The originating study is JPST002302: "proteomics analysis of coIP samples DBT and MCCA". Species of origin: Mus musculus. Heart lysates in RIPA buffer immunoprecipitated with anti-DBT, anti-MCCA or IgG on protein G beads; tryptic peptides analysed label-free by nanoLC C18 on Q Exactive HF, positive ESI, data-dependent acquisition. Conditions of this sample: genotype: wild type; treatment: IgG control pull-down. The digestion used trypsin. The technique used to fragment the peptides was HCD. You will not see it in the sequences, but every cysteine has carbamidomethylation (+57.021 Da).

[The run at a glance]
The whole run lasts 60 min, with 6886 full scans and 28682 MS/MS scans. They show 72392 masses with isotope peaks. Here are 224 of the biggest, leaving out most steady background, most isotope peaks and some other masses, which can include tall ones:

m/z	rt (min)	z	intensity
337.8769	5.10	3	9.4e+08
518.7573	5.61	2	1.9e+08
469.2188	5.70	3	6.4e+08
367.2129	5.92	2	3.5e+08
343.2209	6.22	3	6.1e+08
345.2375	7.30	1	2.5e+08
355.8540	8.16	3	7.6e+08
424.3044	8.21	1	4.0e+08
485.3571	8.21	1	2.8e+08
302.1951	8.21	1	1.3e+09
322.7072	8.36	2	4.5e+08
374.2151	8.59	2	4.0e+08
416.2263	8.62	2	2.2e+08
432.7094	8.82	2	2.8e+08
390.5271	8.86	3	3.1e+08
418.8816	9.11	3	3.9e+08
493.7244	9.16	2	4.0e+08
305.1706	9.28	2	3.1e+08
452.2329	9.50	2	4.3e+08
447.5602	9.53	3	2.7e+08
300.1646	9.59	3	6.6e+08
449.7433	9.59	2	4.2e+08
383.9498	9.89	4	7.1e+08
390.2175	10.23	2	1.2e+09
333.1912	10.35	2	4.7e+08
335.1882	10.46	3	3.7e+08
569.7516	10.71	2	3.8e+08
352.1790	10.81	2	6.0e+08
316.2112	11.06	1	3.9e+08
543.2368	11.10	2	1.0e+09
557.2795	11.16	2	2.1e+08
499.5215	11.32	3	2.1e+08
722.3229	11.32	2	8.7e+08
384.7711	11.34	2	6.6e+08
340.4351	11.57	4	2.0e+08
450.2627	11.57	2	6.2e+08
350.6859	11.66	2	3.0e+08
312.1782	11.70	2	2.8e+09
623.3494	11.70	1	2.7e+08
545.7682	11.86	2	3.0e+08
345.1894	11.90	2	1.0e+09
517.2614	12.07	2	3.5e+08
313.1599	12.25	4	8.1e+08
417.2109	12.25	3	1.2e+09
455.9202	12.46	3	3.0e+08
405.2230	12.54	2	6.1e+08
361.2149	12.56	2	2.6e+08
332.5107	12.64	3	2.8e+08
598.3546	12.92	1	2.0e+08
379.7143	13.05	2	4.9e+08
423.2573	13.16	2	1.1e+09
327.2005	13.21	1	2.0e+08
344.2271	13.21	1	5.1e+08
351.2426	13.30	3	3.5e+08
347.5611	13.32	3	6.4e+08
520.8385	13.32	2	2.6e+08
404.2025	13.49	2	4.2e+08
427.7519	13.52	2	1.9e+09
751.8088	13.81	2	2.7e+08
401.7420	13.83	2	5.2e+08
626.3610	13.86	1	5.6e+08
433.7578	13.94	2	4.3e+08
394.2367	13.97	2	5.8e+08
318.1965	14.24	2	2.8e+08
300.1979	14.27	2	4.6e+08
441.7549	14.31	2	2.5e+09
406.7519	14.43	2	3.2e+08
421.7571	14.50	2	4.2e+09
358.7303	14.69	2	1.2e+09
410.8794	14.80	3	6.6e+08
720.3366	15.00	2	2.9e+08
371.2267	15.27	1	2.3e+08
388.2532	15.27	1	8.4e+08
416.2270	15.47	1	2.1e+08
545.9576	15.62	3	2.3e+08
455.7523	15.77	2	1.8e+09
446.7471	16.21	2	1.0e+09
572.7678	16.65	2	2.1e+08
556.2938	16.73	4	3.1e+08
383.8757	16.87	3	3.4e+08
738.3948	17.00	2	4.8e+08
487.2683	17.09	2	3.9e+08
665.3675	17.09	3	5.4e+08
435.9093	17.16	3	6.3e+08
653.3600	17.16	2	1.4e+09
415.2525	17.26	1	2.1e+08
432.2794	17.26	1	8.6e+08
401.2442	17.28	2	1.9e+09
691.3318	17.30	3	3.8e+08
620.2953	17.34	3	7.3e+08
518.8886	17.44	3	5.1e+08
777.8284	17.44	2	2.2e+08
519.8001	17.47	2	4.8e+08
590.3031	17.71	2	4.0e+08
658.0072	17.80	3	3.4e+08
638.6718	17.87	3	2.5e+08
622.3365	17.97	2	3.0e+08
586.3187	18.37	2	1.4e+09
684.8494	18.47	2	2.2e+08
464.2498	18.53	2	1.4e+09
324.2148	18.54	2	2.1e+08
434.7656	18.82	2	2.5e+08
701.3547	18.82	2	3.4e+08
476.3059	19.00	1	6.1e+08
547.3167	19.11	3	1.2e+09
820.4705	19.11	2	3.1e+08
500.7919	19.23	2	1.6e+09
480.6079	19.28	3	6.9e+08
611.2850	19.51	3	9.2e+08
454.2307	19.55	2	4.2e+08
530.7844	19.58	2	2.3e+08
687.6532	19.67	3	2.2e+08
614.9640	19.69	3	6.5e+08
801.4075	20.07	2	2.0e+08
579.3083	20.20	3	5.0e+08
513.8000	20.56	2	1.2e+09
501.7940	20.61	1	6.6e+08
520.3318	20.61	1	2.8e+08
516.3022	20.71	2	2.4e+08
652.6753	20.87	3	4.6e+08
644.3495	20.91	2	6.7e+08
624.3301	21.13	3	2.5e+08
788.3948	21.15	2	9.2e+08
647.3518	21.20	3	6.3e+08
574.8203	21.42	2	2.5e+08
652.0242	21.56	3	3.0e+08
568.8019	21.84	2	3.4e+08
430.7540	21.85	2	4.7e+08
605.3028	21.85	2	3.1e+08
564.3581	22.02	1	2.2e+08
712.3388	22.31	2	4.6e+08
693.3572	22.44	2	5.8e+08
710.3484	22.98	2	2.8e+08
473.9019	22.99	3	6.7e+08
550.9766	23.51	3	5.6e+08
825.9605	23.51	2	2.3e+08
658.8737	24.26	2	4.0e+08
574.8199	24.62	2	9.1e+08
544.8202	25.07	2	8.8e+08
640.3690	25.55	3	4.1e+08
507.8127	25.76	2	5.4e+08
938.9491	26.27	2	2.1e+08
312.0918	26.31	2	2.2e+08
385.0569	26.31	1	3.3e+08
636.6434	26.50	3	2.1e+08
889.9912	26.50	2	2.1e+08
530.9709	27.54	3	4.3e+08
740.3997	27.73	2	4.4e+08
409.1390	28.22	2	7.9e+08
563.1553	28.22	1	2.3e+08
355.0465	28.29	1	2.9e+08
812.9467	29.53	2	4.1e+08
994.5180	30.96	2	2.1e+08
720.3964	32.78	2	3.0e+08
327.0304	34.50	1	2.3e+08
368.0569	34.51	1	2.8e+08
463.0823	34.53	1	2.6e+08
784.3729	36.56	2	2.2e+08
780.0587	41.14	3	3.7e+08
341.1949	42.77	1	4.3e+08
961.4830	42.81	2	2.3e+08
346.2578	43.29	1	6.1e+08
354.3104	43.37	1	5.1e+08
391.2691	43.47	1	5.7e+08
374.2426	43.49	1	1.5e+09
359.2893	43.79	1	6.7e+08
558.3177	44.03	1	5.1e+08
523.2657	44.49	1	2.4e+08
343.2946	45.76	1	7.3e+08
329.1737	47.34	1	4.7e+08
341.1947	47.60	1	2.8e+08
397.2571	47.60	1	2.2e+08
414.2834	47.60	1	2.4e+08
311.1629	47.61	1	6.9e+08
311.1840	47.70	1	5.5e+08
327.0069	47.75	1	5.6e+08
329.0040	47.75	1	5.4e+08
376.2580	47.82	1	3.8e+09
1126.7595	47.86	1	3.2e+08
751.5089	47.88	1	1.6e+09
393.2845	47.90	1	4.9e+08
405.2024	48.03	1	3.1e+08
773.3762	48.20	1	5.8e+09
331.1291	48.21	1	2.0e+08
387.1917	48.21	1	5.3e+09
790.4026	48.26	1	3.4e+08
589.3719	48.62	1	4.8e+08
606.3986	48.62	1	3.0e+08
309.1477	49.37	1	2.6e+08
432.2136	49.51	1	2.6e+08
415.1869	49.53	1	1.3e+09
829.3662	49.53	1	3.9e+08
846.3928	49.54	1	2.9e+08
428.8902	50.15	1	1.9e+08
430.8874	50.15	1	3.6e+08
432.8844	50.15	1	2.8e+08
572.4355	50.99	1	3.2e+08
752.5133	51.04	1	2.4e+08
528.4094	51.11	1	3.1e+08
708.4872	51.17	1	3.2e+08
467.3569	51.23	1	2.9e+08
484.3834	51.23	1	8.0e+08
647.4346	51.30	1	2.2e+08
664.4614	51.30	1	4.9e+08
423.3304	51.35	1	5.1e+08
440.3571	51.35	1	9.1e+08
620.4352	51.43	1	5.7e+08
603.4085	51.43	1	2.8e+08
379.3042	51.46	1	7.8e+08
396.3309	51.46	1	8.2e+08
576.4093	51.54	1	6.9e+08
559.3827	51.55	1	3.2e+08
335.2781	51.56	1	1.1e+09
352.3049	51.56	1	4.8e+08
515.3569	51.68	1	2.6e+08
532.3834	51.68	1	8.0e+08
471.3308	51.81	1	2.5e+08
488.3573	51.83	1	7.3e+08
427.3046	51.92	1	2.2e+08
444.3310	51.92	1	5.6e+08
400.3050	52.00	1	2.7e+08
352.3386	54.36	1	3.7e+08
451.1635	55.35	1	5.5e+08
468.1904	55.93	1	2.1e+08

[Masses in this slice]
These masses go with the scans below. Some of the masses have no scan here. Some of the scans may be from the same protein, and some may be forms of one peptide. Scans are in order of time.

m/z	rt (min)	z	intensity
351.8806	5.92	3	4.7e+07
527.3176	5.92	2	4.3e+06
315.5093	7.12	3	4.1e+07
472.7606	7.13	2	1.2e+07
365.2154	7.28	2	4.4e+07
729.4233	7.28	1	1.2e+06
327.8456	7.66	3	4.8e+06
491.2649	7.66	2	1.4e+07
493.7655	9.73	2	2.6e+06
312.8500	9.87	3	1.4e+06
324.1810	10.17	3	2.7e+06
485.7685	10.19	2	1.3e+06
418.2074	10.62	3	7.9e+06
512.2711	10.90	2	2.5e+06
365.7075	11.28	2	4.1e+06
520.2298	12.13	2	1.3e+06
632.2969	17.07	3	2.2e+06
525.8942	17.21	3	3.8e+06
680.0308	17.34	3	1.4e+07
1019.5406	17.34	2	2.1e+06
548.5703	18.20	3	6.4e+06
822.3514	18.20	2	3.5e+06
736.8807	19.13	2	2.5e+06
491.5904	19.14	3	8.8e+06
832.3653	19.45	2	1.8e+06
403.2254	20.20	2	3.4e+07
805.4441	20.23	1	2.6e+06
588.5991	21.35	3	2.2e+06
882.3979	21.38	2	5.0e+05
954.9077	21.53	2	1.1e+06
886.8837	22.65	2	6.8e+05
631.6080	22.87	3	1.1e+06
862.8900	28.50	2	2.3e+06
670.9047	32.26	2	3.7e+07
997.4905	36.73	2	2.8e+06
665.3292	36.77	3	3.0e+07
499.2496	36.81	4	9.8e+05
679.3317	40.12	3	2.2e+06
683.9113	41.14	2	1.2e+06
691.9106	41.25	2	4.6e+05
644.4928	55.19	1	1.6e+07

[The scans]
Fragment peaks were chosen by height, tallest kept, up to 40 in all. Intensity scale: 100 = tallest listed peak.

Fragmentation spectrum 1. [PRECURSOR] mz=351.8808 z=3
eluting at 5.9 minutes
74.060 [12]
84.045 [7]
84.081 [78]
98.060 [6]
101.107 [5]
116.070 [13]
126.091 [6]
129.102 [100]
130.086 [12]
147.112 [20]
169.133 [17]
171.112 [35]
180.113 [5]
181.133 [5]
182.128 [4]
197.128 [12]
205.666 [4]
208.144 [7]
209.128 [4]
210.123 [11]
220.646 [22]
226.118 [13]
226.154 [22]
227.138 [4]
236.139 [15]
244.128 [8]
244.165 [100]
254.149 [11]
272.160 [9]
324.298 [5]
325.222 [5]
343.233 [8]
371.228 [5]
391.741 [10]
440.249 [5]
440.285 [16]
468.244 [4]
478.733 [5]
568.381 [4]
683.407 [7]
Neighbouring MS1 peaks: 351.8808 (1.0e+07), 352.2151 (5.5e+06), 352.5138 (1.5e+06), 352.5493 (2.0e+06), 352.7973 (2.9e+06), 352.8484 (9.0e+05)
Candidate peptides:
1) SLALQSLPPK (confidence 90%)
Source protein: FLYWCH-type zinc finger-containing protein 1 (Flywch1, Q8CI03)
Ions assigned: 74.060 y1^2, 84.045 imm Q-NH3, 84.081 imm K-NH3, 101.107 imm K, 129.102 y1-H2O, 130.086 y1-NH3, 147.112 y1, 171.112 y3^2, 226.154 y2-H2O, 227.138 y2-NH3, 244.165 y2, 254.149 b3-H2O, 272.160 b3, 391.741 y7^2

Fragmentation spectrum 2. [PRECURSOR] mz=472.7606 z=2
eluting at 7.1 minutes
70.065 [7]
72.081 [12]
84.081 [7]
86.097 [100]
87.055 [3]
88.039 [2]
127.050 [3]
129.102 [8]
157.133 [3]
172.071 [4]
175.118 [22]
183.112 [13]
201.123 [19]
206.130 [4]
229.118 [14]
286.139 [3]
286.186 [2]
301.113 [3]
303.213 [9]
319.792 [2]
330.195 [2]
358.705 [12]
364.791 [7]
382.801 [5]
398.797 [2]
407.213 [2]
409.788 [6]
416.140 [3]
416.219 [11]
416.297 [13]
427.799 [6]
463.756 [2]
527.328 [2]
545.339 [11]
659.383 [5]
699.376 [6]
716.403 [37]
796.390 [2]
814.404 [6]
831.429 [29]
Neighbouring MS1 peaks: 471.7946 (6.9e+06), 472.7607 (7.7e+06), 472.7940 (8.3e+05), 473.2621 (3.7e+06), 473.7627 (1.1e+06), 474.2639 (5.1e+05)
Candidate peptides:
1) LDGNEIKR (confidence 99%)
Source protein: Fibromodulin (Fmod, P50608)
Ions assigned: 84.081 imm K-NH3, 86.097 imm L/I, 87.055 imm N, 88.039 imm D, 172.071 int. GN, 175.118 y1, 201.123 a2, 229.118 b2, 286.139 b3, 286.186 y2-NH3, 301.113 int. GNE, 303.213 y2, 330.195 y5^2, 358.705 y6^2, 407.213 y7-H2O^2, 416.140 int. DGNE, 416.219 y7^2, 416.297 y3, 463.756 precursor-H2O^2, 527.328 y4-H2O, 545.339 y4, 659.383 y5, 699.376 y6-NH3, 716.403 y6, 814.404 y7-NH3, 831.429 y7

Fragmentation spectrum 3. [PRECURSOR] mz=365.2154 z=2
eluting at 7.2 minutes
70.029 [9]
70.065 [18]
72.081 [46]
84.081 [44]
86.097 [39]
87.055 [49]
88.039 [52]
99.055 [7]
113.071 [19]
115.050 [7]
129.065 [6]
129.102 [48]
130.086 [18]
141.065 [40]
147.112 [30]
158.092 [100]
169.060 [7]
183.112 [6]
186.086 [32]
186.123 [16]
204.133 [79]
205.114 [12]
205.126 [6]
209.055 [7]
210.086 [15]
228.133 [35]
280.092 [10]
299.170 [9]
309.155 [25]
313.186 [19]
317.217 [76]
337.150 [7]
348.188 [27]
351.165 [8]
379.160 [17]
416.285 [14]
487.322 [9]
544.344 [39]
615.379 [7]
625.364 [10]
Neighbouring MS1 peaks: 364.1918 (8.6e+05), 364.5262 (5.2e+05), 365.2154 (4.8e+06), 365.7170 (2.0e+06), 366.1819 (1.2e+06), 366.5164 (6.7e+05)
Candidate peptides:
1) NAGAVIGK (confidence 99%)
Source protein: Heterogeneous nuclear ribonucleoprotein K (Hnrnpk, P61979)
Ions assigned: 72.081 imm V, 84.081 imm K-NH3, 86.097 imm L/I, 87.055 a1, 129.065 int. AG, 129.102 y1-H2O, 130.086 y1-NH3, 147.112 y1, 158.092 a2, 169.060 b2-NH3, 186.086 b2, 186.123 y2-H2O, 204.133 y2, 228.133 int. GAV, 299.170 int. AGAV, 317.217 y3, 416.285 y4, 487.322 y5, 544.344 y6, 615.379 y7

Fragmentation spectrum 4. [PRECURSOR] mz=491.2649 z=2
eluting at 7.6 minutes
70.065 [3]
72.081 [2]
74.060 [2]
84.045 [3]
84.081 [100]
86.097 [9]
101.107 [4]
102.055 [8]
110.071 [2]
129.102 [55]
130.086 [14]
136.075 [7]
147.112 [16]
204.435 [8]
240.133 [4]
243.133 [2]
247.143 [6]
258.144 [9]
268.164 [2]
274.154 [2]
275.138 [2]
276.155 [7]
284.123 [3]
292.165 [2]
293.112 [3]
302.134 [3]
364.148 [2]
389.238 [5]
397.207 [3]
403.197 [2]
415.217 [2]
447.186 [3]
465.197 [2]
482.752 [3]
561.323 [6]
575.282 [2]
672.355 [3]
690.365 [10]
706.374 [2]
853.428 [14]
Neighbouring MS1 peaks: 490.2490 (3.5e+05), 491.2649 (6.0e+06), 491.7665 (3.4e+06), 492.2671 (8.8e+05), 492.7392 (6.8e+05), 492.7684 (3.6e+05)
Candidate peptides:
1) KYEATLEK (confidence 99%)
Source protein: Albumin (Alb, P07724)
Ions assigned: 74.060 imm T, 84.045 imm E-H2O, 84.081 imm K-NH3, 86.097 imm L/I, 101.107 a1, 102.055 imm E, 129.102 y1-H2O, 130.086 y1-NH3, 136.075 imm Y, 147.112 y1, 258.144 y2-H2O, 274.154 b2-H2O, 275.138 b2-NH3, 276.155 y2, 284.123 int. EAT-H2O, 292.165 b2, 302.134 int. EAT, 364.148 int. YEA, 389.238 y3, 403.197 b3-H2O, 415.217 int. EATL, 465.197 int. YEAT, 482.752 precursor-NH3^2, 561.323 y5, 575.282 b5-H2O, 672.355 y6-H2O, 690.365 y6, 706.374 b6, 853.428 y7

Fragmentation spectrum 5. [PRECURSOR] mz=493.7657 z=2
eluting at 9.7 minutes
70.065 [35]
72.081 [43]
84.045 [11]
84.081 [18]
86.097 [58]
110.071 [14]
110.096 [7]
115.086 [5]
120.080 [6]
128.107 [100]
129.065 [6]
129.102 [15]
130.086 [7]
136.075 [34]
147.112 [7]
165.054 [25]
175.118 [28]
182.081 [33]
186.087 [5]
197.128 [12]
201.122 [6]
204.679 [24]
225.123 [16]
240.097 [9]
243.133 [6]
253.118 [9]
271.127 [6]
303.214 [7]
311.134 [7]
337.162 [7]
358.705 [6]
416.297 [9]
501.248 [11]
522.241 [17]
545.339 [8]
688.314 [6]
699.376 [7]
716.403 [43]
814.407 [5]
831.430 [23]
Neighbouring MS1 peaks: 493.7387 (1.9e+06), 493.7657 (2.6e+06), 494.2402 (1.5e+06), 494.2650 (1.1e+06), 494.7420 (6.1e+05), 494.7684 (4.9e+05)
Relative to scan 2, this peptide measures about 42.01 Da heavier. Recurring here: scan 2's y1, y2, y3, y4, y6, y6^2 and y7. Moved by the same mass: scan 2's b2 to 271.127.
Candidate peptides:
1) [Acetyl]-LDGNEIKR (confidence 80%)
2) other (confidence 20%)
Source protein: Fibromodulin (Fmod, P50608), if the peptide is right
Ions assigned: 84.045 imm E-H2O, 84.081 imm K-NH3, 86.097 imm L/I, 128.107 a1, 175.118 y1, 243.133 a2, 253.118 b2-H2O, 271.127 b2, 303.214 y2, 358.705 y6^2, 416.297 y3, 545.339 y4, 699.376 y6-NH3, 716.403 y6, 814.407 y7-NH3, 831.430 y7

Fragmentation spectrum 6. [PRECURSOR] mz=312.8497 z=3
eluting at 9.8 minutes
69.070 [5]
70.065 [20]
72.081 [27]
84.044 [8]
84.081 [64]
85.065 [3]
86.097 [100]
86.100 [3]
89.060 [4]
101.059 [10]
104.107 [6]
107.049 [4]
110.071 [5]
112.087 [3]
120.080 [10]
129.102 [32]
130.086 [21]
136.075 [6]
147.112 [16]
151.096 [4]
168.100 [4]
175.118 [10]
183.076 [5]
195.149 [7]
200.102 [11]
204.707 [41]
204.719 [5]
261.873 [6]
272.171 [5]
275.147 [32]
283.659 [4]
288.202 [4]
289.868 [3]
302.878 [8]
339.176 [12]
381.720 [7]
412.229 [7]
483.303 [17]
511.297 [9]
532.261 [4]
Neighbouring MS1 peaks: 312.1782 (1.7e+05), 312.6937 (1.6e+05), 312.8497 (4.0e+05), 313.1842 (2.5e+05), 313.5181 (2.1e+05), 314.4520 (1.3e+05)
Candidate peptides:
1) RRVDQLK + a sodium ion in place of a proton (+21.982 Da) (site open) (confidence 90%)
Source protein: Keratin, type II cytoskeletal 1 (KRT1, P04264, Homo sapiens) (or a close relative), a common contaminant
Ions assigned: 72.081 imm V, 84.044 imm Q-NH3, 84.081 imm K-NH3, 86.097 imm L/I, 112.087 imm R-NH3, 129.102 y1-H2O, 130.086 y1-NH3, 147.112 y1, 275.147 b4^2, 339.176 b5^2, 381.720 y6-H2O^2, 532.261 b4-NH3

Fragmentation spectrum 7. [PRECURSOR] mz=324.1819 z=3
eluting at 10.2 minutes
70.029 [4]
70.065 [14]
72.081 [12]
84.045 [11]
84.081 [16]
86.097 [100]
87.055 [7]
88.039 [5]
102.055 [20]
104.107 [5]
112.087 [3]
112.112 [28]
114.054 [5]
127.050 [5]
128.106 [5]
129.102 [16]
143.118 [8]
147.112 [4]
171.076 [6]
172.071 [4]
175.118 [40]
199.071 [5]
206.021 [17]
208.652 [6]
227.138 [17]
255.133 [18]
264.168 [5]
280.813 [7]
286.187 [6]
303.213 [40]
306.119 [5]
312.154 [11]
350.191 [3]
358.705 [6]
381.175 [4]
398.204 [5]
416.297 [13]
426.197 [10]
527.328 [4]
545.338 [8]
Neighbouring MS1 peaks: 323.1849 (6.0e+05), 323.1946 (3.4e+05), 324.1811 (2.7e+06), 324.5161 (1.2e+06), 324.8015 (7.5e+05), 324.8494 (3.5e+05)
Relative to scan 2, this peptide measures about 26.02 Da heavier. Recurring here: scan 2's y1, y2, y3, y4 and y6^2. Shifted by that mass: that scan's b2 to 255.133, b3 to 312.154.
Candidate peptides:
1) [Delta:H(2)C(2)]-LDGNEIKR (confidence 90%)
Source protein: Fibromodulin (Fmod, P50608)
Ions assigned: 84.045 imm E-H2O, 84.081 imm K-NH3, 86.097 imm L/I, 87.055 imm N, 88.039 imm D, 102.055 imm E, 112.087 imm R-NH3, 112.112 a1, 172.071 int. GN, 175.118 y1, 208.652 y3^2, 227.138 a2, 255.133 b2, 264.168 y4-H2O^2, 286.187 y2-NH3, 303.213 y2, 312.154 b3, 350.191 y6-NH3^2, 358.705 y6^2, 398.204 a4, 416.297 y3, 426.197 b4, 527.328 y4-H2O, 545.338 y4

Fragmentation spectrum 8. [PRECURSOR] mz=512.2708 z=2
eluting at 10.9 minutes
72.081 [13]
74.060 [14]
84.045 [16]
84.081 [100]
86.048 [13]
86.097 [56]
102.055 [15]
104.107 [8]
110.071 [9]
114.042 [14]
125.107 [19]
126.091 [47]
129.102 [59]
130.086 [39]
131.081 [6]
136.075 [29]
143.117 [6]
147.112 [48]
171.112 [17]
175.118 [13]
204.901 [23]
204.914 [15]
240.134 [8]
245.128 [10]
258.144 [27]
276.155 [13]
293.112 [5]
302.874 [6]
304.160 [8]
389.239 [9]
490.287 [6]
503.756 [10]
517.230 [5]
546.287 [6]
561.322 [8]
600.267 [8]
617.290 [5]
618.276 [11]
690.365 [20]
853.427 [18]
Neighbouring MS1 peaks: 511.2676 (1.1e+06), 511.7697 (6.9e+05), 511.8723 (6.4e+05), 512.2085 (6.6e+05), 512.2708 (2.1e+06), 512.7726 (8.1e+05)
Relative to scan 4, the neutral mass is about 42.01 Da heavier. Recurring here: that scan's y1, y2, y3, y5, y6 and y7.
Candidate peptides:
1) [Acetyl]-KYEATLEK (confidence 90%)
Source protein: Albumin (Alb, P07724)
Ions assigned: 74.060 imm T, 84.045 imm E-H2O, 84.081 imm K-NH3, 86.097 imm L/I, 102.055 imm E, 129.102 y1-H2O, 130.086 y1-NH3, 136.075 imm Y, 143.117 a1, 147.112 y1, 171.112 b1, 258.144 y2-H2O, 276.155 y2, 293.112 int. YE, 389.239 y3, 490.287 y4, 503.756 precursor-NH3^2, 517.230 b4-NH3, 561.322 y5, 617.290 b5-H2O, 618.276 b5-NH3, 690.365 y6, 853.427 y7

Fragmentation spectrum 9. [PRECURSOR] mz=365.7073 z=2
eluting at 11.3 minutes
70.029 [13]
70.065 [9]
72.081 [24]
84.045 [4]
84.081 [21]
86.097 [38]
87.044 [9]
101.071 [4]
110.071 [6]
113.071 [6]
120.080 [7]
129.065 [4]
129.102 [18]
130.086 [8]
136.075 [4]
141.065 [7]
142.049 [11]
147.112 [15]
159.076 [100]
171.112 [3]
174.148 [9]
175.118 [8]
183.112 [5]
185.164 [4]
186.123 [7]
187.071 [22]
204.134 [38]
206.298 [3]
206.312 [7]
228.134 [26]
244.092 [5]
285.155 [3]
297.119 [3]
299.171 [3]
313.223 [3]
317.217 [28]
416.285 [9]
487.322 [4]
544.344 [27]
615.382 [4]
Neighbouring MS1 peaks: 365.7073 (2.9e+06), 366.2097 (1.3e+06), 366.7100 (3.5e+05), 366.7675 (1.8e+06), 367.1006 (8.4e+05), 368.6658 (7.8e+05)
Against scan 3, the neutral mass is about 0.98 Da heavier. The peaks in common include that scan's y1, y2, y3, y4, y5, y6 and y7. Shifted by that mass: scan 3's b2 to 187.071.
Candidate peptides:
1) N[Deamidated]AGAVIGK (confidence 99%)
Source protein: Heterogeneous nuclear ribonucleoprotein K (Hnrnpk, P61979)
Ions assigned: 72.081 imm V, 84.081 imm K-NH3, 86.097 imm L/I, 101.071 int. AG-CO, 129.065 int. AG, 129.102 y1-H2O, 130.086 y1-NH3, 147.112 y1, 159.076 a2, 171.112 int. AV, 186.123 y2-H2O, 187.071 b2, 204.134 y2, 228.134 int. GAV, 244.092 b3, 297.119 b4-H2O, 299.171 int. AGAV, 317.217 y3, 416.285 y4, 487.322 y5, 544.344 y6, 615.382 y7

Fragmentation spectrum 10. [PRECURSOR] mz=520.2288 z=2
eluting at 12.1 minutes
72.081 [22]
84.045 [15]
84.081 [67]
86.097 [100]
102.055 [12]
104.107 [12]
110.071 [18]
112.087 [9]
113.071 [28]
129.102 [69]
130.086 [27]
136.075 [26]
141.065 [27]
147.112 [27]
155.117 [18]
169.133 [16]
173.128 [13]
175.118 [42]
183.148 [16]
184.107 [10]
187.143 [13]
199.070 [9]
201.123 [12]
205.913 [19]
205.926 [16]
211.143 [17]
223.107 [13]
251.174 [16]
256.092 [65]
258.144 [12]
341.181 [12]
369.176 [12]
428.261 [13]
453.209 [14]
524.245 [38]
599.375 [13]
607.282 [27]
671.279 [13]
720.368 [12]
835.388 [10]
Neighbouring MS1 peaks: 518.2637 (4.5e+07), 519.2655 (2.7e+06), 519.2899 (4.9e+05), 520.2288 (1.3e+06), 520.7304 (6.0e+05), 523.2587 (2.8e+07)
Candidate peptides:
1) [Delta:H(2)C(2)]-GGDLM[Oxidation]AYDR (confidence 90%)
Source protein: Heterogeneous nuclear ribonucleoprotein K (Hnrnpk, P61979)
Ions assigned: 84.045 b1, 86.097 imm L/I, 112.087 imm R-NH3, 113.071 a2, 136.075 imm Y, 141.065 b2, 175.118 y1, 256.092 b3, 341.181 a4, 369.176 b4, 453.209 y3, 524.245 y4, 607.282 y5-CH4SO, 671.279 y5, 720.368 y6-CH4SO, 835.388 y7-CH4SO

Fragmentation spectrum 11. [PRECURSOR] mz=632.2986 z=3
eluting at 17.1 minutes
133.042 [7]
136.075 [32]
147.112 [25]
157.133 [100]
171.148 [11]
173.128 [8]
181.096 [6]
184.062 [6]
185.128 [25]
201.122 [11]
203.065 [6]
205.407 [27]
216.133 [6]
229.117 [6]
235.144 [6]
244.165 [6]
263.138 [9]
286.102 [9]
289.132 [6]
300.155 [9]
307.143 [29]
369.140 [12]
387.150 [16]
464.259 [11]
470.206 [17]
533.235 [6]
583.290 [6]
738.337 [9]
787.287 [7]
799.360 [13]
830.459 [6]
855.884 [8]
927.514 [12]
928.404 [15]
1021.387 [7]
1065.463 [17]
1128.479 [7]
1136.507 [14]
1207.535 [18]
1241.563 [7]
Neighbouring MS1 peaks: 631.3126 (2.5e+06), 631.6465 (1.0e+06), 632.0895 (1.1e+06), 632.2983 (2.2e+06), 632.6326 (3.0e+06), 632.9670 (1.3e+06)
Candidate peptides:
1) ALDSTTVAAHESEIYCK (confidence 99%)
Source protein: Cysteine and glycine-rich protein 3 (Csrp3, P50462)
Ions assigned: 133.042 imm C(cam), 136.075 imm Y, 147.112 y1, 157.133 a2, 173.128 int. TV-CO, 185.128 b2, 201.122 int. TV, 203.065 int. DS, 229.117 int. LD, 289.132 y2-H2O, 300.155 b3, 307.143 y2, 470.206 y3, 533.235 y8^2, 583.290 y4, 799.360 y6, 855.884 y15^2, 928.404 y7, 1065.463 y8, 1136.507 y9, 1207.535 y10

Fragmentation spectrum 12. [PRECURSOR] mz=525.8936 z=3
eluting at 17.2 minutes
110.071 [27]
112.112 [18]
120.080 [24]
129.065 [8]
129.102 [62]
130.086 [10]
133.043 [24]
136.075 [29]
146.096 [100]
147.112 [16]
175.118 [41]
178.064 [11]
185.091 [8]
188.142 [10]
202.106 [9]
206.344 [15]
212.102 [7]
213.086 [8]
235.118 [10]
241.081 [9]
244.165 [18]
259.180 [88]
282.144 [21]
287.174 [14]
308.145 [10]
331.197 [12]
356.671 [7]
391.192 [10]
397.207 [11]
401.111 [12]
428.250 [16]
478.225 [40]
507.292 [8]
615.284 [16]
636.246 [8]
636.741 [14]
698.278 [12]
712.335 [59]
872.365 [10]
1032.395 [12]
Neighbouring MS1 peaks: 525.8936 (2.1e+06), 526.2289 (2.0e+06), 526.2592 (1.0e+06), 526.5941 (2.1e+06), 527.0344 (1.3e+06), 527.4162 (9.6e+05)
Candidate peptides:
1) [Delta:H(2)C(2)]-LFQECCPHSTDR (confidence 85%)
2) other (confidence 15%)
Source protein: Heterogeneous nuclear ribonucleoprotein K (Hnrnpk, P61979)
Ions assigned: 110.071 imm H, 112.112 a1, 120.080 imm F, 133.043 imm C(cam), 175.118 y1, 235.118 int. PH, 259.180 a2, 287.174 b2, 308.145 y5^2, 356.671 y6^2, 391.192 y3, 478.225 y4, 615.284 y5, 636.246 y10-H2O^2, 636.741 y10-NH3^2, 712.335 y6, 872.365 y7, 1032.395 y8

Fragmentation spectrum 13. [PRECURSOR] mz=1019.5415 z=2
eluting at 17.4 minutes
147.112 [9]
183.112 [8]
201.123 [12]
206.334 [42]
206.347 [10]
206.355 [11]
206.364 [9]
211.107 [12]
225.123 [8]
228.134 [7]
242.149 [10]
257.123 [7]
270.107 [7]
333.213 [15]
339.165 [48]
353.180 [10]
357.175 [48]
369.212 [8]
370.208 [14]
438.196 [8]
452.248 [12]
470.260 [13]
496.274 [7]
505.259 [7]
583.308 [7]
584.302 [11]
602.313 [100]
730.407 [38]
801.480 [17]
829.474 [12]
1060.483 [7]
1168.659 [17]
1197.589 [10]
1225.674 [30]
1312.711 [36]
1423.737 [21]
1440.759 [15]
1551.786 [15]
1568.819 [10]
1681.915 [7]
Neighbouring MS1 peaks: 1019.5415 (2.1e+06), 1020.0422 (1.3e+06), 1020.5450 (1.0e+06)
Candidate peptides:
1) EVQLQQSGPELVKPGDSVK (confidence 99%)
Source protein: a variant or close relative of Igh protein (Igh, Q6PJA7)
Ions assigned: 147.112 y1, 201.123 a2, 211.107 b2-H2O, 228.134 int. VQ, 242.149 int. QL, 257.123 int. QQ, 270.107 int. PGD, 333.213 y3, 339.165 b3-H2O, 357.175 b3, 370.208 int. QLQ, 452.248 b4-H2O, 470.260 b4, 505.259 y5, 584.302 y6-H2O, 602.313 y6, 730.407 y7, 829.474 y8, 1168.659 y11, 1225.674 y12, 1312.711 y13, 1423.737 y14-NH3, 1440.759 y14, 1551.786 y15-NH3, 1568.819 y15, 1681.915 y16

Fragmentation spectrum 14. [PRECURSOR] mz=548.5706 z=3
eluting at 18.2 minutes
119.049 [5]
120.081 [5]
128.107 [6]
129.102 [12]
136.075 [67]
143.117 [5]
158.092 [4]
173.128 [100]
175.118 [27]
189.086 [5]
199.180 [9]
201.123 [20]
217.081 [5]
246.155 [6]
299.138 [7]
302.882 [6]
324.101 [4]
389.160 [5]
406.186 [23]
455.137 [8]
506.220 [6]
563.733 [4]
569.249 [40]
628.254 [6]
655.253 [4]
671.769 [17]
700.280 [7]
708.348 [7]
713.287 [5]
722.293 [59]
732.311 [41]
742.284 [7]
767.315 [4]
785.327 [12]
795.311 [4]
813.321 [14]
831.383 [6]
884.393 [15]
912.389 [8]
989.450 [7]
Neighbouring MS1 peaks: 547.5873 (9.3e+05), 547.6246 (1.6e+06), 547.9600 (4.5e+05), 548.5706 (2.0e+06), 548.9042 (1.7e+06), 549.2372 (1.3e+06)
Candidate peptides:
1) SLTSEDSAVYYCAR plus a sodium ion in place of a proton (+21.982 Da), site not determined (confidence 90%)
Source protein: Igh protein (Igh, Q6PJA7) (or a close relative)
Ions assigned: 136.075 imm Y, 158.092 y1-NH3, 173.128 a2, 175.118 y1, 189.086 int. TS, 201.123 b2, 217.081 int. SE, 246.155 y2, 324.101 int. YC, 389.160 y3-NH3, 406.186 y3, 455.137 int. TSED[Cation:Na], 563.733 y9^2, 569.249 y4, 628.254 y10^2, 655.253 b6, 671.769 y11^2, 713.287 y12-H2O^2, 722.293 y12^2, 732.311 y5, 742.284 b7, 785.327 a8, 795.311 b8-H2O, 813.321 b8, 831.383 y6, 884.393 a9, 912.389 b9, 989.450 y8

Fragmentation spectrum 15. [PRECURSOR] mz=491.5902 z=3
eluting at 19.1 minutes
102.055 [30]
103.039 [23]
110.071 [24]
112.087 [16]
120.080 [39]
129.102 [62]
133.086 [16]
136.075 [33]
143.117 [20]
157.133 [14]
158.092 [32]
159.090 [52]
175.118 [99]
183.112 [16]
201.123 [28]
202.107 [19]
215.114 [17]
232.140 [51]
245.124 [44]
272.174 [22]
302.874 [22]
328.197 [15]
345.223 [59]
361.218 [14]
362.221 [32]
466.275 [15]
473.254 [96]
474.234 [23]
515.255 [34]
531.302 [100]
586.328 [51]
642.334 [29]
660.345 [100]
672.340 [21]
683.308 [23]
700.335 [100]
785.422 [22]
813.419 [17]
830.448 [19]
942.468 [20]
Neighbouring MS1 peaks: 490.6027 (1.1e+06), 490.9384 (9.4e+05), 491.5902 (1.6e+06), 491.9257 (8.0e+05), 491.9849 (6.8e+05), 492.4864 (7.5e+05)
Candidate peptides:
1) QRTEQGLEWIGR (confidence 99%)
Source protein: Immunoglobulin heavy variable 14-2 (Ighv14-2, A0A075B5R7)
Ions assigned: 102.055 imm E, 112.087 imm R-NH3, 158.092 y1-NH3, 159.090 imm W, 175.118 y1, 215.114 y2-NH3, 232.140 y2, 328.197 y3-NH3, 345.223 y3, 515.255 b4, 531.302 y4, 642.334 y5-H2O, 660.345 y5, 672.340 a6, 683.308 b6-NH3, 700.335 b6, 785.422 a7, 813.419 b7, 830.448 y7, 942.468 b8

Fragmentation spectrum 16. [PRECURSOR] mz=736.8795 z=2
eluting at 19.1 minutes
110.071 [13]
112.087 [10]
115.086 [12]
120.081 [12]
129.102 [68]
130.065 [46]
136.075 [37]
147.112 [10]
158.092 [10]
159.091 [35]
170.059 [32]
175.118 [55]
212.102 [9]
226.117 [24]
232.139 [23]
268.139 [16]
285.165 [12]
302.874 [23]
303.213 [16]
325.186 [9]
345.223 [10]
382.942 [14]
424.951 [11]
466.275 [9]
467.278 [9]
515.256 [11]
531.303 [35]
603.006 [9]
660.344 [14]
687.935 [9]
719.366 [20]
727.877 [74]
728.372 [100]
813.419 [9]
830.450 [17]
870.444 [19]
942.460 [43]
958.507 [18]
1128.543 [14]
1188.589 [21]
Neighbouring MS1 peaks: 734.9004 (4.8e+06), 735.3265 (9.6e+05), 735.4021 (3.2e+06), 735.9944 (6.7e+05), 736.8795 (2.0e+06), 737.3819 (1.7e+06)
The same neutral mass as scan 15, in a different charge state and at about the same time. Shared peaks include that scan's b7, b8, y1, y2, y3, y4, y5 and y7.
Candidate peptides:
1) QRTEQGLEWIGR (confidence 99%)
Source protein: Immunoglobulin heavy variable 14-2 (Ighv14-2, A0A075B5R7)
Ions assigned: 112.087 imm R-NH3, 158.092 y1-NH3, 159.091 imm W, 175.118 y1, 232.139 y2, 268.139 b2-NH3, 285.165 b2, 345.223 y3, 515.256 b4, 531.303 y4, 660.344 y5, 727.877 precursor-H2O^2, 728.372 precursor-NH3^2, 813.419 b7, 830.450 y7, 942.460 b8, 958.507 y8, 1128.543 b9, 1188.589 y10

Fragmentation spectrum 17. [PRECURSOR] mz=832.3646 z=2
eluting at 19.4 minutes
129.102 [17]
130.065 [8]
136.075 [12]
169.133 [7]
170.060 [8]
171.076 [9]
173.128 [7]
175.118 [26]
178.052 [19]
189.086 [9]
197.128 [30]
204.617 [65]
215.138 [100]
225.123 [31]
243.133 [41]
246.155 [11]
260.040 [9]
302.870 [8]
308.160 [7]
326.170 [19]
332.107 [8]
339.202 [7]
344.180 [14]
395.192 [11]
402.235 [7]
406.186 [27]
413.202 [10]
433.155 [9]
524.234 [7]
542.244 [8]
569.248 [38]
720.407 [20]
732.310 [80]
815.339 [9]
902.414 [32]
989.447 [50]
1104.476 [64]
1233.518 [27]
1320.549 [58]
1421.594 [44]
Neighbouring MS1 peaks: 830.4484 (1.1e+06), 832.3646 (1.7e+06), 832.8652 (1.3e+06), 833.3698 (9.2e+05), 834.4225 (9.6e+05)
Relative to scan 14, the neutral mass is about 20.02 Da heavier. Shared peaks include that scan's y1, y2, y3, y4, y5 and y8.
Candidate peptides:
1) [Acetyl]-SLTSEDSAVYYCAR (confidence 75%)
2) other (confidence 25%)
Source protein: Igh protein (Igh, Q6PJA7) (or a close relative), if the peptide is right
Ions assigned: 136.075 imm Y, 171.076 int. TS-H2O, 175.118 y1, 189.086 int. TS, 215.138 a2, 225.123 b2-H2O, 243.133 b2, 246.155 y2, 326.170 b3-H2O, 332.107 int. SED, 344.180 b3, 406.186 y3, 413.202 b4-H2O, 433.155 int. TSED, 542.244 b5-H2O, 569.248 y4, 732.310 y5, 815.339 b8-H2O, 902.414 y7, 989.447 y8, 1104.476 y9, 1233.518 y10, 1320.549 y11, 1421.594 y12

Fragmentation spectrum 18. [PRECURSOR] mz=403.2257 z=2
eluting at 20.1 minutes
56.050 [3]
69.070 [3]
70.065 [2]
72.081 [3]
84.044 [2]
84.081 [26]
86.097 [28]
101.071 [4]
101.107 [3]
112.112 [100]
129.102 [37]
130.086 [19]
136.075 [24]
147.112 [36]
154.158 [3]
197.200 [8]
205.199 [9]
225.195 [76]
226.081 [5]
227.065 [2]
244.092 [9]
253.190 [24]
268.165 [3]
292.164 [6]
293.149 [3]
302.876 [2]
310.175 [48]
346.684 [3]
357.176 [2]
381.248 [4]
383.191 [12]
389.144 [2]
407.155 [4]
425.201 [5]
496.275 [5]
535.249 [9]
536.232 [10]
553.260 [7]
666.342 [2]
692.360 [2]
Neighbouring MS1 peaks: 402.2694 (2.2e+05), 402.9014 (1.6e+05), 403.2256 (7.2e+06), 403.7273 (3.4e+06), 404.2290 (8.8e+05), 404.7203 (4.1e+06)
Candidate peptides:
1) [Delta:H(2)C(2)]-LLGEGYK (confidence 85%)
2) other (confidence 15%)
Source protein: Platelet-derived growth factor receptor beta (Pdgfrb, P05622)
Ions assigned: 84.044 imm E-H2O, 84.081 imm K-NH3, 86.097 imm L/I, 101.107 imm K, 112.112 a1, 129.102 y1-H2O, 130.086 y1-NH3, 136.075 imm Y, 147.112 y1, 225.195 a2, 226.081 int. GEG-H2O, 244.092 int. GEG, 253.190 b2, 292.164 y2-H2O, 293.149 y2-NH3, 310.175 y2, 357.176 int. LGEG, 407.155 int. GEGY, 496.275 b5, 535.249 y5-H2O, 536.232 y5-NH3, 553.260 y5, 666.342 y6

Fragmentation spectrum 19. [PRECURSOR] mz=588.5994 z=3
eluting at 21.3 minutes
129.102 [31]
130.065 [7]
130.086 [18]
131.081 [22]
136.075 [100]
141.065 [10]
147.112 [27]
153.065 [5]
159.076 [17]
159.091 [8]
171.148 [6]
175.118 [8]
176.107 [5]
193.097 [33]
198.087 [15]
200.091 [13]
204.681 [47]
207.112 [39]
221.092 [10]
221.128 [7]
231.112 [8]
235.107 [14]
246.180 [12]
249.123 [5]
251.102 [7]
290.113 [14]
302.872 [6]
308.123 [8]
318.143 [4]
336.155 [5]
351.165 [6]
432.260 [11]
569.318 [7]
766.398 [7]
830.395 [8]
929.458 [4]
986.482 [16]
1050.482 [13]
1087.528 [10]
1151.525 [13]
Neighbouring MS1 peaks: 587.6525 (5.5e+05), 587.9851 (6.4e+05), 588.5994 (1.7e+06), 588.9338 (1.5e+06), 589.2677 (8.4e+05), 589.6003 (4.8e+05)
Candidate peptides:
1) ASGYSFTGHNM[Oxidation]YWVK (confidence 90%)
Source protein: a variant or close relative of Igh protein (Igh, Q6PJA7)
Ions assigned: 129.102 y1-H2O, 130.086 y1-NH3, 131.081 a2, 136.075 imm Y, 141.065 b2-H2O, 147.112 y1, 159.076 b2, 159.091 imm W, 193.097 int. GY-CO, 198.087 b3-H2O, 207.112 int. SF-CO, 221.092 int. GY, 221.128 int. FT-CO, 231.112 int. FT-H2O, 235.107 int. SF, 246.180 y2, 249.123 int. FT, 251.102 int. YS, 290.113 int. SGY-H2O, 308.123 int. SGY, 318.143 int. SFT-H2O, 336.155 int. SFT, 432.260 y3, 929.458 y7-CH4SO, 986.482 y8-CH4SO, 1050.482 y8, 1087.528 y9-CH4SO, 1151.525 y9

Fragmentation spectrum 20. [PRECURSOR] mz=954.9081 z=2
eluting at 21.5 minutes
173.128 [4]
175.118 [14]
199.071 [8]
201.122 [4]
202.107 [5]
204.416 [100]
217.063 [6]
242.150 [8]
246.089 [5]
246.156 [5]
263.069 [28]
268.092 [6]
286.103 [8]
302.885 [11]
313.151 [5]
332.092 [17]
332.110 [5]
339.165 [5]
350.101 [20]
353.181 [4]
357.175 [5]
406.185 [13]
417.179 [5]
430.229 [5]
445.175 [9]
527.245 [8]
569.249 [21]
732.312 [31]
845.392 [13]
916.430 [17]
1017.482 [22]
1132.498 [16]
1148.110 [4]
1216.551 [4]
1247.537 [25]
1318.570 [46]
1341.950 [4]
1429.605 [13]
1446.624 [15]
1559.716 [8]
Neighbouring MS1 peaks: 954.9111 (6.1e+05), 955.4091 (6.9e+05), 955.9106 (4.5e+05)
Candidate peptides:
1) M[Oxidation]N[Deamidated]SLQADDTAIYYCAR (confidence 99%)
Source protein: Immunoglobulin heavy variable 2-2 (Ighv2-2, A0A075B5P8)
Ions assigned: 173.128 int. SL-CO, 175.118 y1, 199.071 b2-CH4SO, 201.122 int. SL, 242.150 int. LQ, 246.156 y2, 263.069 b2, 286.103 b3-CH4SO, 332.092 b3-H2O, 332.110 int. DDT, 350.101 b3, 406.185 y3, 445.175 b4-H2O, 527.245 b5-CH4SO, 569.249 y4, 732.312 y5, 845.392 y6, 916.430 y7, 1017.482 y8, 1132.498 y9, 1247.537 y10, 1318.570 y11, 1429.605 y12-NH3, 1446.624 y12, 1559.716 y13

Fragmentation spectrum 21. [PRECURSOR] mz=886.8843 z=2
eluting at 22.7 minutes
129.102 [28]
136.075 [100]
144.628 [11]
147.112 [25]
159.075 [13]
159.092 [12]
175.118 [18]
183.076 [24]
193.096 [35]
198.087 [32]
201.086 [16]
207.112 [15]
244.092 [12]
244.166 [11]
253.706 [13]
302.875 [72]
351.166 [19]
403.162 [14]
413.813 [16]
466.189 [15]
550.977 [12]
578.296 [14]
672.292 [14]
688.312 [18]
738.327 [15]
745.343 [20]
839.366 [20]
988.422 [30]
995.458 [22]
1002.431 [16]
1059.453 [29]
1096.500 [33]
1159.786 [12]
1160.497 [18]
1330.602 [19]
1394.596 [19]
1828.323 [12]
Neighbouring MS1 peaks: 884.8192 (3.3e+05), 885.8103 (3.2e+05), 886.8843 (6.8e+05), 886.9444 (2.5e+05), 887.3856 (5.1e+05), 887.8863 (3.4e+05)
Candidate peptides:
1) ASGYSFTGYNM[Oxidation]NW[Dioxidation]VK (confidence 85%)
2) other (confidence 15%)
Source protein: a variant or close relative of Igh protein (Igh, Q6PJA7)
Ions assigned: 129.102 y1-H2O, 136.075 imm Y, 147.112 y1, 159.075 b2, 159.092 imm W, 198.087 b3-H2O, 466.189 b5, 578.296 y4, 839.366 y6, 995.458 y8-CH4SO, 1002.431 y7, 1059.453 y8, 1096.500 y9-CH4SO, 1160.497 y9, 1330.602 y11-CH4SO, 1394.596 y11

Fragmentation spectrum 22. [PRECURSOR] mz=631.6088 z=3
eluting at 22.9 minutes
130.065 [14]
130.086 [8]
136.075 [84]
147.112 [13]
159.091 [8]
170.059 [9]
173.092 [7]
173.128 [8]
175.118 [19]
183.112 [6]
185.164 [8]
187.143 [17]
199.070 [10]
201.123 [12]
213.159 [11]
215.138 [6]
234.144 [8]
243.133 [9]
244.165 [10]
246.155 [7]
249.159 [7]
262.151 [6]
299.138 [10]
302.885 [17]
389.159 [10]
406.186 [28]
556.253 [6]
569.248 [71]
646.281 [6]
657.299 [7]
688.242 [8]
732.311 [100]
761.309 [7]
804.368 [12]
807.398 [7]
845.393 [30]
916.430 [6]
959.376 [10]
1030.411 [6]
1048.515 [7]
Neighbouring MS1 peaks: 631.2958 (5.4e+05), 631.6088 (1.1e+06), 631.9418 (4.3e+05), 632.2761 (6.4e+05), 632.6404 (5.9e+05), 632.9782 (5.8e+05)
Relative to scan 20, the neutral mass is about 16.00 Da lighter. The peaks in common include scan 20's y1, y2, y3, y4, y5, y6 and y7.
Candidate peptides:
1) MN[Deamidated]SLQADDTAIYYCAR (confidence 65%)
2) MNSLQ[Deamidated]ADDTAIYYCAR (confidence 30%)
Source protein: Immunoglobulin heavy variable 2-2 (Ighv2-2, A0A075B5P8)
Ions assigned under the best match: 136.075 imm Y, 173.092 int. TA, 173.128 int. SL-CO, 175.118 y1, 183.112 int. SL-H2O, 201.123 int. SL, 246.155 y2, 389.159 y3-NH3, 406.186 y3, 569.248 y4, 646.281 b6, 732.311 y5, 761.309 b7, 845.393 y6, 916.430 y7, 959.376 b9-H2O, 1030.411 b10-H2O

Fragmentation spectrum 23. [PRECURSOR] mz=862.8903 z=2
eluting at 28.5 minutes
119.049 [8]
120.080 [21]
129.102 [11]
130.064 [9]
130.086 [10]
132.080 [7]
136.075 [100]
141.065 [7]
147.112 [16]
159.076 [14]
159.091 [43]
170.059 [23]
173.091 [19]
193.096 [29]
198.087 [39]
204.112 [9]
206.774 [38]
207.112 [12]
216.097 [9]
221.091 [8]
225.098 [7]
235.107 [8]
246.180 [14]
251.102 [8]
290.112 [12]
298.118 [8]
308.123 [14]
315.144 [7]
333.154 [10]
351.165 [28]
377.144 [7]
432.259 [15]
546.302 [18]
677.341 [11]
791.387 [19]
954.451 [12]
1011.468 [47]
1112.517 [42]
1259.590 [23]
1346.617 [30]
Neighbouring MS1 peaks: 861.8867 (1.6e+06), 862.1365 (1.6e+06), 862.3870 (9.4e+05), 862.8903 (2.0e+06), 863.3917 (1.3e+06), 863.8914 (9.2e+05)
Relative to scan 21, the neutral mass is about 47.99 Da lighter. Shared peaks include scan 21's b2 and y1. Shifted by that mass: that scan's y6 to 791.387, y7 to 954.451, y8 to 1011.468, y9 to 1112.517, y11 to 1346.617.
Candidate peptides:
1) ASGYSFTGYNMNWVK (confidence 99%)
Source protein: a variant or close relative of Igh protein (Igh, Q6PJA7)
Ions assigned: 120.080 imm F, 129.102 y1-H2O, 130.086 y1-NH3, 136.075 imm Y, 141.065 b2-H2O, 147.112 y1, 159.076 b2, 159.091 imm W, 193.096 int. GY-CO, 198.087 b3-H2O, 207.112 int. SF-CO, 216.097 b3, 221.091 int. GY, 235.107 int. SF, 246.180 y2, 251.102 int. YS, 290.112 int. SGY-H2O, 308.123 int. SGY, 432.259 y3, 546.302 y4, 677.341 y5, 791.387 y6, 954.451 y7, 1011.468 y8, 1112.517 y9, 1259.590 y10, 1346.617 y11

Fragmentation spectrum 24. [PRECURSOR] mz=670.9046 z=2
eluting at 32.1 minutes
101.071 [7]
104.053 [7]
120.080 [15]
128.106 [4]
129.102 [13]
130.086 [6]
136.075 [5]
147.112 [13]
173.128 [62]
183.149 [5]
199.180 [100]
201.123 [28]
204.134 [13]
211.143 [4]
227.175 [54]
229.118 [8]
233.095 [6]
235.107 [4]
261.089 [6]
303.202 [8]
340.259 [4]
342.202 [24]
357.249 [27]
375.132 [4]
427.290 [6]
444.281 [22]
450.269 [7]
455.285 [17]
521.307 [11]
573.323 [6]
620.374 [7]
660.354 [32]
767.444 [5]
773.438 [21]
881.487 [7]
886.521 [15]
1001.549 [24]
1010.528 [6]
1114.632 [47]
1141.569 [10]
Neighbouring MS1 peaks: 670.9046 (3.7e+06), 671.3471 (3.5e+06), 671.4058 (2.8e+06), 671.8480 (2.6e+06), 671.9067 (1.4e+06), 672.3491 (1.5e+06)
Candidate peptides:
1) IILDLISESPIK (confidence 99%)
Source protein: Heterogeneous nuclear ribonucleoprotein K (Hnrnpk, P61979)
Ions assigned: 129.102 y1-H2O, 130.086 y1-NH3, 147.112 y1, 173.128 int. IS-CO, 183.149 int. PI-CO, 199.180 a2, 201.123 int. IS, 211.143 int. PI, 227.175 b2, 229.118 int. LD, 340.259 b3, 342.202 int. ILD, 357.249 y3, 427.290 a4, 444.281 y4, 455.285 b4, 573.323 y5, 660.354 y6, 773.438 y7, 886.521 y8, 1001.549 y9, 1114.632 y10

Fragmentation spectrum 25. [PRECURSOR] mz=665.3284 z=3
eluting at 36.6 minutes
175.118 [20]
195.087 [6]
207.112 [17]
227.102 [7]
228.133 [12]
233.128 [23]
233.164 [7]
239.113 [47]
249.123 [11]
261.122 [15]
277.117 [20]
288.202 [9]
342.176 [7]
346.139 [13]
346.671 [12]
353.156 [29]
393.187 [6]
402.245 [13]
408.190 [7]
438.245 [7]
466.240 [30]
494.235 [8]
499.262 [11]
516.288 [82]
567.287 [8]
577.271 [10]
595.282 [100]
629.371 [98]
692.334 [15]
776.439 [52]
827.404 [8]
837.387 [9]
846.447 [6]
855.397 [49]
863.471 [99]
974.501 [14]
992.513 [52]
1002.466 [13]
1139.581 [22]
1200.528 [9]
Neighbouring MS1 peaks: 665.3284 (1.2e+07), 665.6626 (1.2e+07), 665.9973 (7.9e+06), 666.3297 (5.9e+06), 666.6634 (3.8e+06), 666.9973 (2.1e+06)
Candidate peptides:
1) THNLEPYFESFINNLR (confidence 99%)
Source protein: Keratin, type II cytoskeletal 1 (KRT1, P04264, Homo sapiens) (or a close relative), a common contaminant
Ions assigned: 175.118 y1, 227.102 int. EP, 228.133 int. NL, 233.128 int. PY-CO, 239.113 b2, 249.123 int. FE-CO, 261.122 int. PY, 277.117 int. FE, 288.202 y2, 342.176 int. INN, 346.671 b6^2, 353.156 b3, 402.245 y3, 408.190 int. PYF, 438.245 a4, 466.240 b4, 494.235 int. HNLE, 499.262 y4-NH3, 516.288 y4, 567.287 a5, 577.271 b5-H2O, 595.282 b5, 629.371 y5, 692.334 b6, 776.439 y6, 827.404 a7, 837.387 b7-H2O, 846.447 y7-NH3, 855.397 b7, 863.471 y7, 974.501 y8-H2O, 992.513 y8, 1002.466 b8, 1139.581 y9, 1200.528 b10-H2O

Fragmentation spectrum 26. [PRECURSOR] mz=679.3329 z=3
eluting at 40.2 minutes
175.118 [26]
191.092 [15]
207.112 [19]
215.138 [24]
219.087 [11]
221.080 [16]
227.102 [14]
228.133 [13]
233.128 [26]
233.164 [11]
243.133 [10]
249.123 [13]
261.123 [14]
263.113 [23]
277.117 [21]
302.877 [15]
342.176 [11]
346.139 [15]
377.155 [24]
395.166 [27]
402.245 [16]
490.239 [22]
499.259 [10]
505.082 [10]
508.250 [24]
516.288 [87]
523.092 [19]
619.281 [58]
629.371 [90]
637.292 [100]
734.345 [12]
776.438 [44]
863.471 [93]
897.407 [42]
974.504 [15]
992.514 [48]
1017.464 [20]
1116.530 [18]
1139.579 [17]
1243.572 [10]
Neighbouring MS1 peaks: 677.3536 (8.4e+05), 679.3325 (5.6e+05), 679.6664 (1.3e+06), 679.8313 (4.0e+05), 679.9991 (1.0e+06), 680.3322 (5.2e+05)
Compared with scan 25, the neutral mass is about 42.01 Da heavier. Shared peaks include scan 25's y1, y3, y4, y5, y6, y7, y8 and y9. Moved by the same mass: scan 25's b3 to 395.166, b4 to 508.250, b5 to 637.292, b6 to 734.345, b7 to 897.407.
Candidate peptides:
1) [Acetyl]-THNLEPYFESFINNLR (confidence 90%)
Source protein: Keratin, type II cytoskeletal 1 (KRT1, P04264, Homo sapiens) (or a close relative), a common contaminant
Ions assigned: 175.118 y1, 215.138 int. LE-CO, 227.102 int. EP, 228.133 int. NL, 233.128 int. PY-CO, 243.133 int. LE, 249.123 int. FE-CO, 261.123 int. PY, 263.113 b2-H2O, 277.117 int. FE, 342.176 int. INN, 377.155 b3-H2O, 395.166 b3, 402.245 y3, 490.239 b4-H2O, 499.259 y4-NH3, 508.250 b4, 516.288 y4, 619.281 b5-H2O, 629.371 y5, 637.292 b5, 734.345 b6, 776.438 y6, 863.471 y7, 897.407 b7, 974.504 y8-H2O, 992.514 y8, 1139.579 y9

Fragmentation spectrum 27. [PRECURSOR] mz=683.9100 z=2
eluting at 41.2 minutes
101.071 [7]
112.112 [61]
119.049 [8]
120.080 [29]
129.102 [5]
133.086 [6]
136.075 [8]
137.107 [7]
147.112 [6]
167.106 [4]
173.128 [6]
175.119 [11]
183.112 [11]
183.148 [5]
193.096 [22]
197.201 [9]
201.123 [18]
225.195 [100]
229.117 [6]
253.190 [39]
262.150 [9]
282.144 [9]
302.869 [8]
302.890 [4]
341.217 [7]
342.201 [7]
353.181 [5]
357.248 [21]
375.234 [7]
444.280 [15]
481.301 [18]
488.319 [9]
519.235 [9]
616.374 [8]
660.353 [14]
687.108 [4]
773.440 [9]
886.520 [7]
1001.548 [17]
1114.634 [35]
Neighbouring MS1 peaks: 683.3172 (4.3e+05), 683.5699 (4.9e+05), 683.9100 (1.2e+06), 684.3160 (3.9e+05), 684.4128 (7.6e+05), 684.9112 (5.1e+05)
Against scan 24, this peptide measures about 26.01 Da heavier. Shared peaks include that scan's y1, y3, y4, y6, y7, y8, y9 and y10. Moved by the same mass: that scan's b2 to 253.190, b4 to 481.301.
Candidate peptides:
1) [Delta:H(2)C(2)]-IILDLISESPIK (confidence 85%)
2) other (confidence 15%)
Source protein: Heterogeneous nuclear ribonucleoprotein K (Hnrnpk, P61979)
Ions assigned: 112.112 a1, 129.102 y1-H2O, 147.112 y1, 173.128 int. IS-CO, 183.112 int. IS-H2O, 201.123 int. IS, 225.195 a2, 229.117 int. LD, 253.190 b2, 342.201 int. ILD, 357.248 y3, 444.280 y4, 481.301 b4, 660.353 y6, 773.440 y7, 886.520 y8, 1001.548 y9, 1114.634 y10

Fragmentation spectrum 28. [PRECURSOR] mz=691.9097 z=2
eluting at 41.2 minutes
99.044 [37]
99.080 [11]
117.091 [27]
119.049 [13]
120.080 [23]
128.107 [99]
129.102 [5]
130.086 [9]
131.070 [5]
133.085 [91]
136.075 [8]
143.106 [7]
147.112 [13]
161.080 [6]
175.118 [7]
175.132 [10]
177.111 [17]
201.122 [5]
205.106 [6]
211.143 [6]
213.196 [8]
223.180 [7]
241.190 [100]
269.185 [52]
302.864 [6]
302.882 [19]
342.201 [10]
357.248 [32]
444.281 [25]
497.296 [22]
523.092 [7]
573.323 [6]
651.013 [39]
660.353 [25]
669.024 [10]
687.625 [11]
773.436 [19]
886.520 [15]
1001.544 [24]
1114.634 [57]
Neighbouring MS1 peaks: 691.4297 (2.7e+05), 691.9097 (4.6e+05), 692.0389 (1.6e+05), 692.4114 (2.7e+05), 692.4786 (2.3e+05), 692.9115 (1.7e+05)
Compared with scan 24, this peptide measures about 42.01 Da heavier. The peaks in common include scan 24's y3, y4, y5, y6, y7, y8, y9 and y10. Shifted by that mass: that scan's b2 to 269.185, b4 to 497.296.
Candidate peptides:
1) [Acetyl]-IILDLISESPIK (confidence 70%)
2) other (confidence 30%)
Source protein: Heterogeneous nuclear ribonucleoprotein K (Hnrnpk, P61979), if the peptide is right
Ions assigned: 128.107 a1, 129.102 y1-H2O, 130.086 y1-NH3, 147.112 y1, 201.122 int. IS, 211.143 int. PI, 241.190 a2, 269.185 b2, 342.201 int. ILD, 357.248 y3, 444.281 y4, 497.296 b4, 573.323 y5, 660.353 y6, 773.436 y7, 886.520 y8, 1001.544 y9, 1114.634 y10

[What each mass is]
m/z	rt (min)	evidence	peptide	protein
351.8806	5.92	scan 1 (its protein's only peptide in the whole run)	SLALQSLPPK	Flywch1 (rests on one peptide)
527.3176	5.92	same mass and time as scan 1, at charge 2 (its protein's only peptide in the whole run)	SLALQSLPPK	Flywch1 (rests on one peptide)
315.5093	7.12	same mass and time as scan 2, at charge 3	LDGNEIKR	Fmod
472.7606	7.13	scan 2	LDGNEIKR	Fmod
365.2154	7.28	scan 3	NAGAVIGK	Hnrnpk
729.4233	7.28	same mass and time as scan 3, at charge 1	NAGAVIGK	Hnrnpk
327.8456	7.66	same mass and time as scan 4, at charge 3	KYEATLEK	Alb
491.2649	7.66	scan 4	KYEATLEK	Alb
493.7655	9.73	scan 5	[Acetyl]-LDGNEIKR (uncertain)	Fmod, if the peptide is right
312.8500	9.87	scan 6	RRVDQLK and a sodium ion in place of a proton (+21.982 Da), position not fixed by the fragments	KRT1 of Homo sapiens (or a close relative), a contaminant
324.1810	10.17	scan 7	[Delta:H(2)C(2)]-LDGNEIKR	Fmod
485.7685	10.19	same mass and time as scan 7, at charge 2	[Delta:H(2)C(2)]-LDGNEIKR	Fmod
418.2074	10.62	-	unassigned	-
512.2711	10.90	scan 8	[Acetyl]-KYEATLEK	Alb
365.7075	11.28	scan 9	N[Deamidated]AGAVIGK	Hnrnpk
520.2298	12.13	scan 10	[Delta:H(2)C(2)]-GGDLM[Oxidation]AYDR	Hnrnpk
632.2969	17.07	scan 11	ALDSTTVAAHESEIYCK	Csrp3
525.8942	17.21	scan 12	[Delta:H(2)C(2)]-LFQECCPHSTDR	Hnrnpk
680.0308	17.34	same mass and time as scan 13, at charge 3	EVQLQQSGPELVKPGDSVK	a variant or close relative of Igh
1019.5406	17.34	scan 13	EVQLQQSGPELVKPGDSVK	a variant or close relative of Igh
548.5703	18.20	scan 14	SLTSEDSAVYYCAR with a sodium ion in place of a proton (+21.982 Da) (unlocalised)	Igh (or a close relative)
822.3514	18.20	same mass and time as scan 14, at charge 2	SLTSEDSAVYYCAR plus a sodium ion in place of a proton (+21.982 Da), site not determined	Igh (or a close relative)
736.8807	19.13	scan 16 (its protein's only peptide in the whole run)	QRTEQGLEWIGR	Ighv14-2 (rests on one peptide)
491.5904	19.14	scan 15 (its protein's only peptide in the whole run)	QRTEQGLEWIGR	Ighv14-2 (rests on one peptide)
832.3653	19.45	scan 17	[Acetyl]-SLTSEDSAVYYCAR (uncertain)	Igh (or a close relative), if the peptide is right
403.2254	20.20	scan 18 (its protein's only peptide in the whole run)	[Delta:H(2)C(2)]-LLGEGYK	Pdgfrb (rests on one peptide)
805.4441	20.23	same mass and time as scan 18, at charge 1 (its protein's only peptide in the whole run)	[Delta:H(2)C(2)]-LLGEGYK	Pdgfrb (rests on one peptide)
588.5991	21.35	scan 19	ASGYSFTGHNM[Oxidation]YWVK	a variant or close relative of Igh
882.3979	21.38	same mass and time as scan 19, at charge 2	ASGYSFTGHNM[Oxidation]YWVK	a variant or close relative of Igh
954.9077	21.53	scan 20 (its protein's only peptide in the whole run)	M[Oxidation]N[Deamidated]SLQADDTAIYYCAR	Ighv2-2 (rests on one peptide)
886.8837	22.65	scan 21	ASGYSFTGYNM[Oxidation]NW[Dioxidation]VK	a variant or close relative of Igh
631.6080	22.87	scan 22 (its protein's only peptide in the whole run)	MN[Deamidated]SLQADDTAIYYCAR (site uncertain)	Ighv2-2 (rests on one peptide)
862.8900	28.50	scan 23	ASGYSFTGYNMNWVK	a variant or close relative of Igh
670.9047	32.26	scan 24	IILDLISESPIK	Hnrnpk
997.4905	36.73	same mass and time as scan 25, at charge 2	THNLEPYFESFINNLR	KRT1 of Homo sapiens (or a close relative), a contaminant
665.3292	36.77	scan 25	THNLEPYFESFINNLR	KRT1 of Homo sapiens (or a close relative), a contaminant
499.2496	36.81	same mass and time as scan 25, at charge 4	THNLEPYFESFINNLR	KRT1 of Homo sapiens (or a close relative), a contaminant
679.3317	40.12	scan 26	[Acetyl]-THNLEPYFESFINNLR	KRT1 of Homo sapiens (or a close relative), a contaminant
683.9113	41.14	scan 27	[Delta:H(2)C(2)]-IILDLISESPIK	Hnrnpk
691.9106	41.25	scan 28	[Acetyl]-IILDLISESPIK (uncertain)	Hnrnpk, if the peptide is right
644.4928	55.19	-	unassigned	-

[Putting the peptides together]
- Scans 3, 9, 10, 12, 24 and 27: 4 peptides of Heterogeneous nuclear ribonucleoprotein K (Hnrnpk, P61979). These scans cover residues 53-60, 180-191, 208-219 and 317-325 of its 463 residues. Scan 28 may belong here too.
- Scans 6, 25 and 26: 2 peptides of Keratin, type II cytoskeletal 1 (KRT1, P04264, Homo sapiens), a common contaminant. These scans cover residues 224-246 of its 644 residues.
- Scans 13, 14, 19, 21 and 23: 4 peptides of Igh protein (Igh, Q6PJA7) or of its close relatives. Scan 17 may belong here too.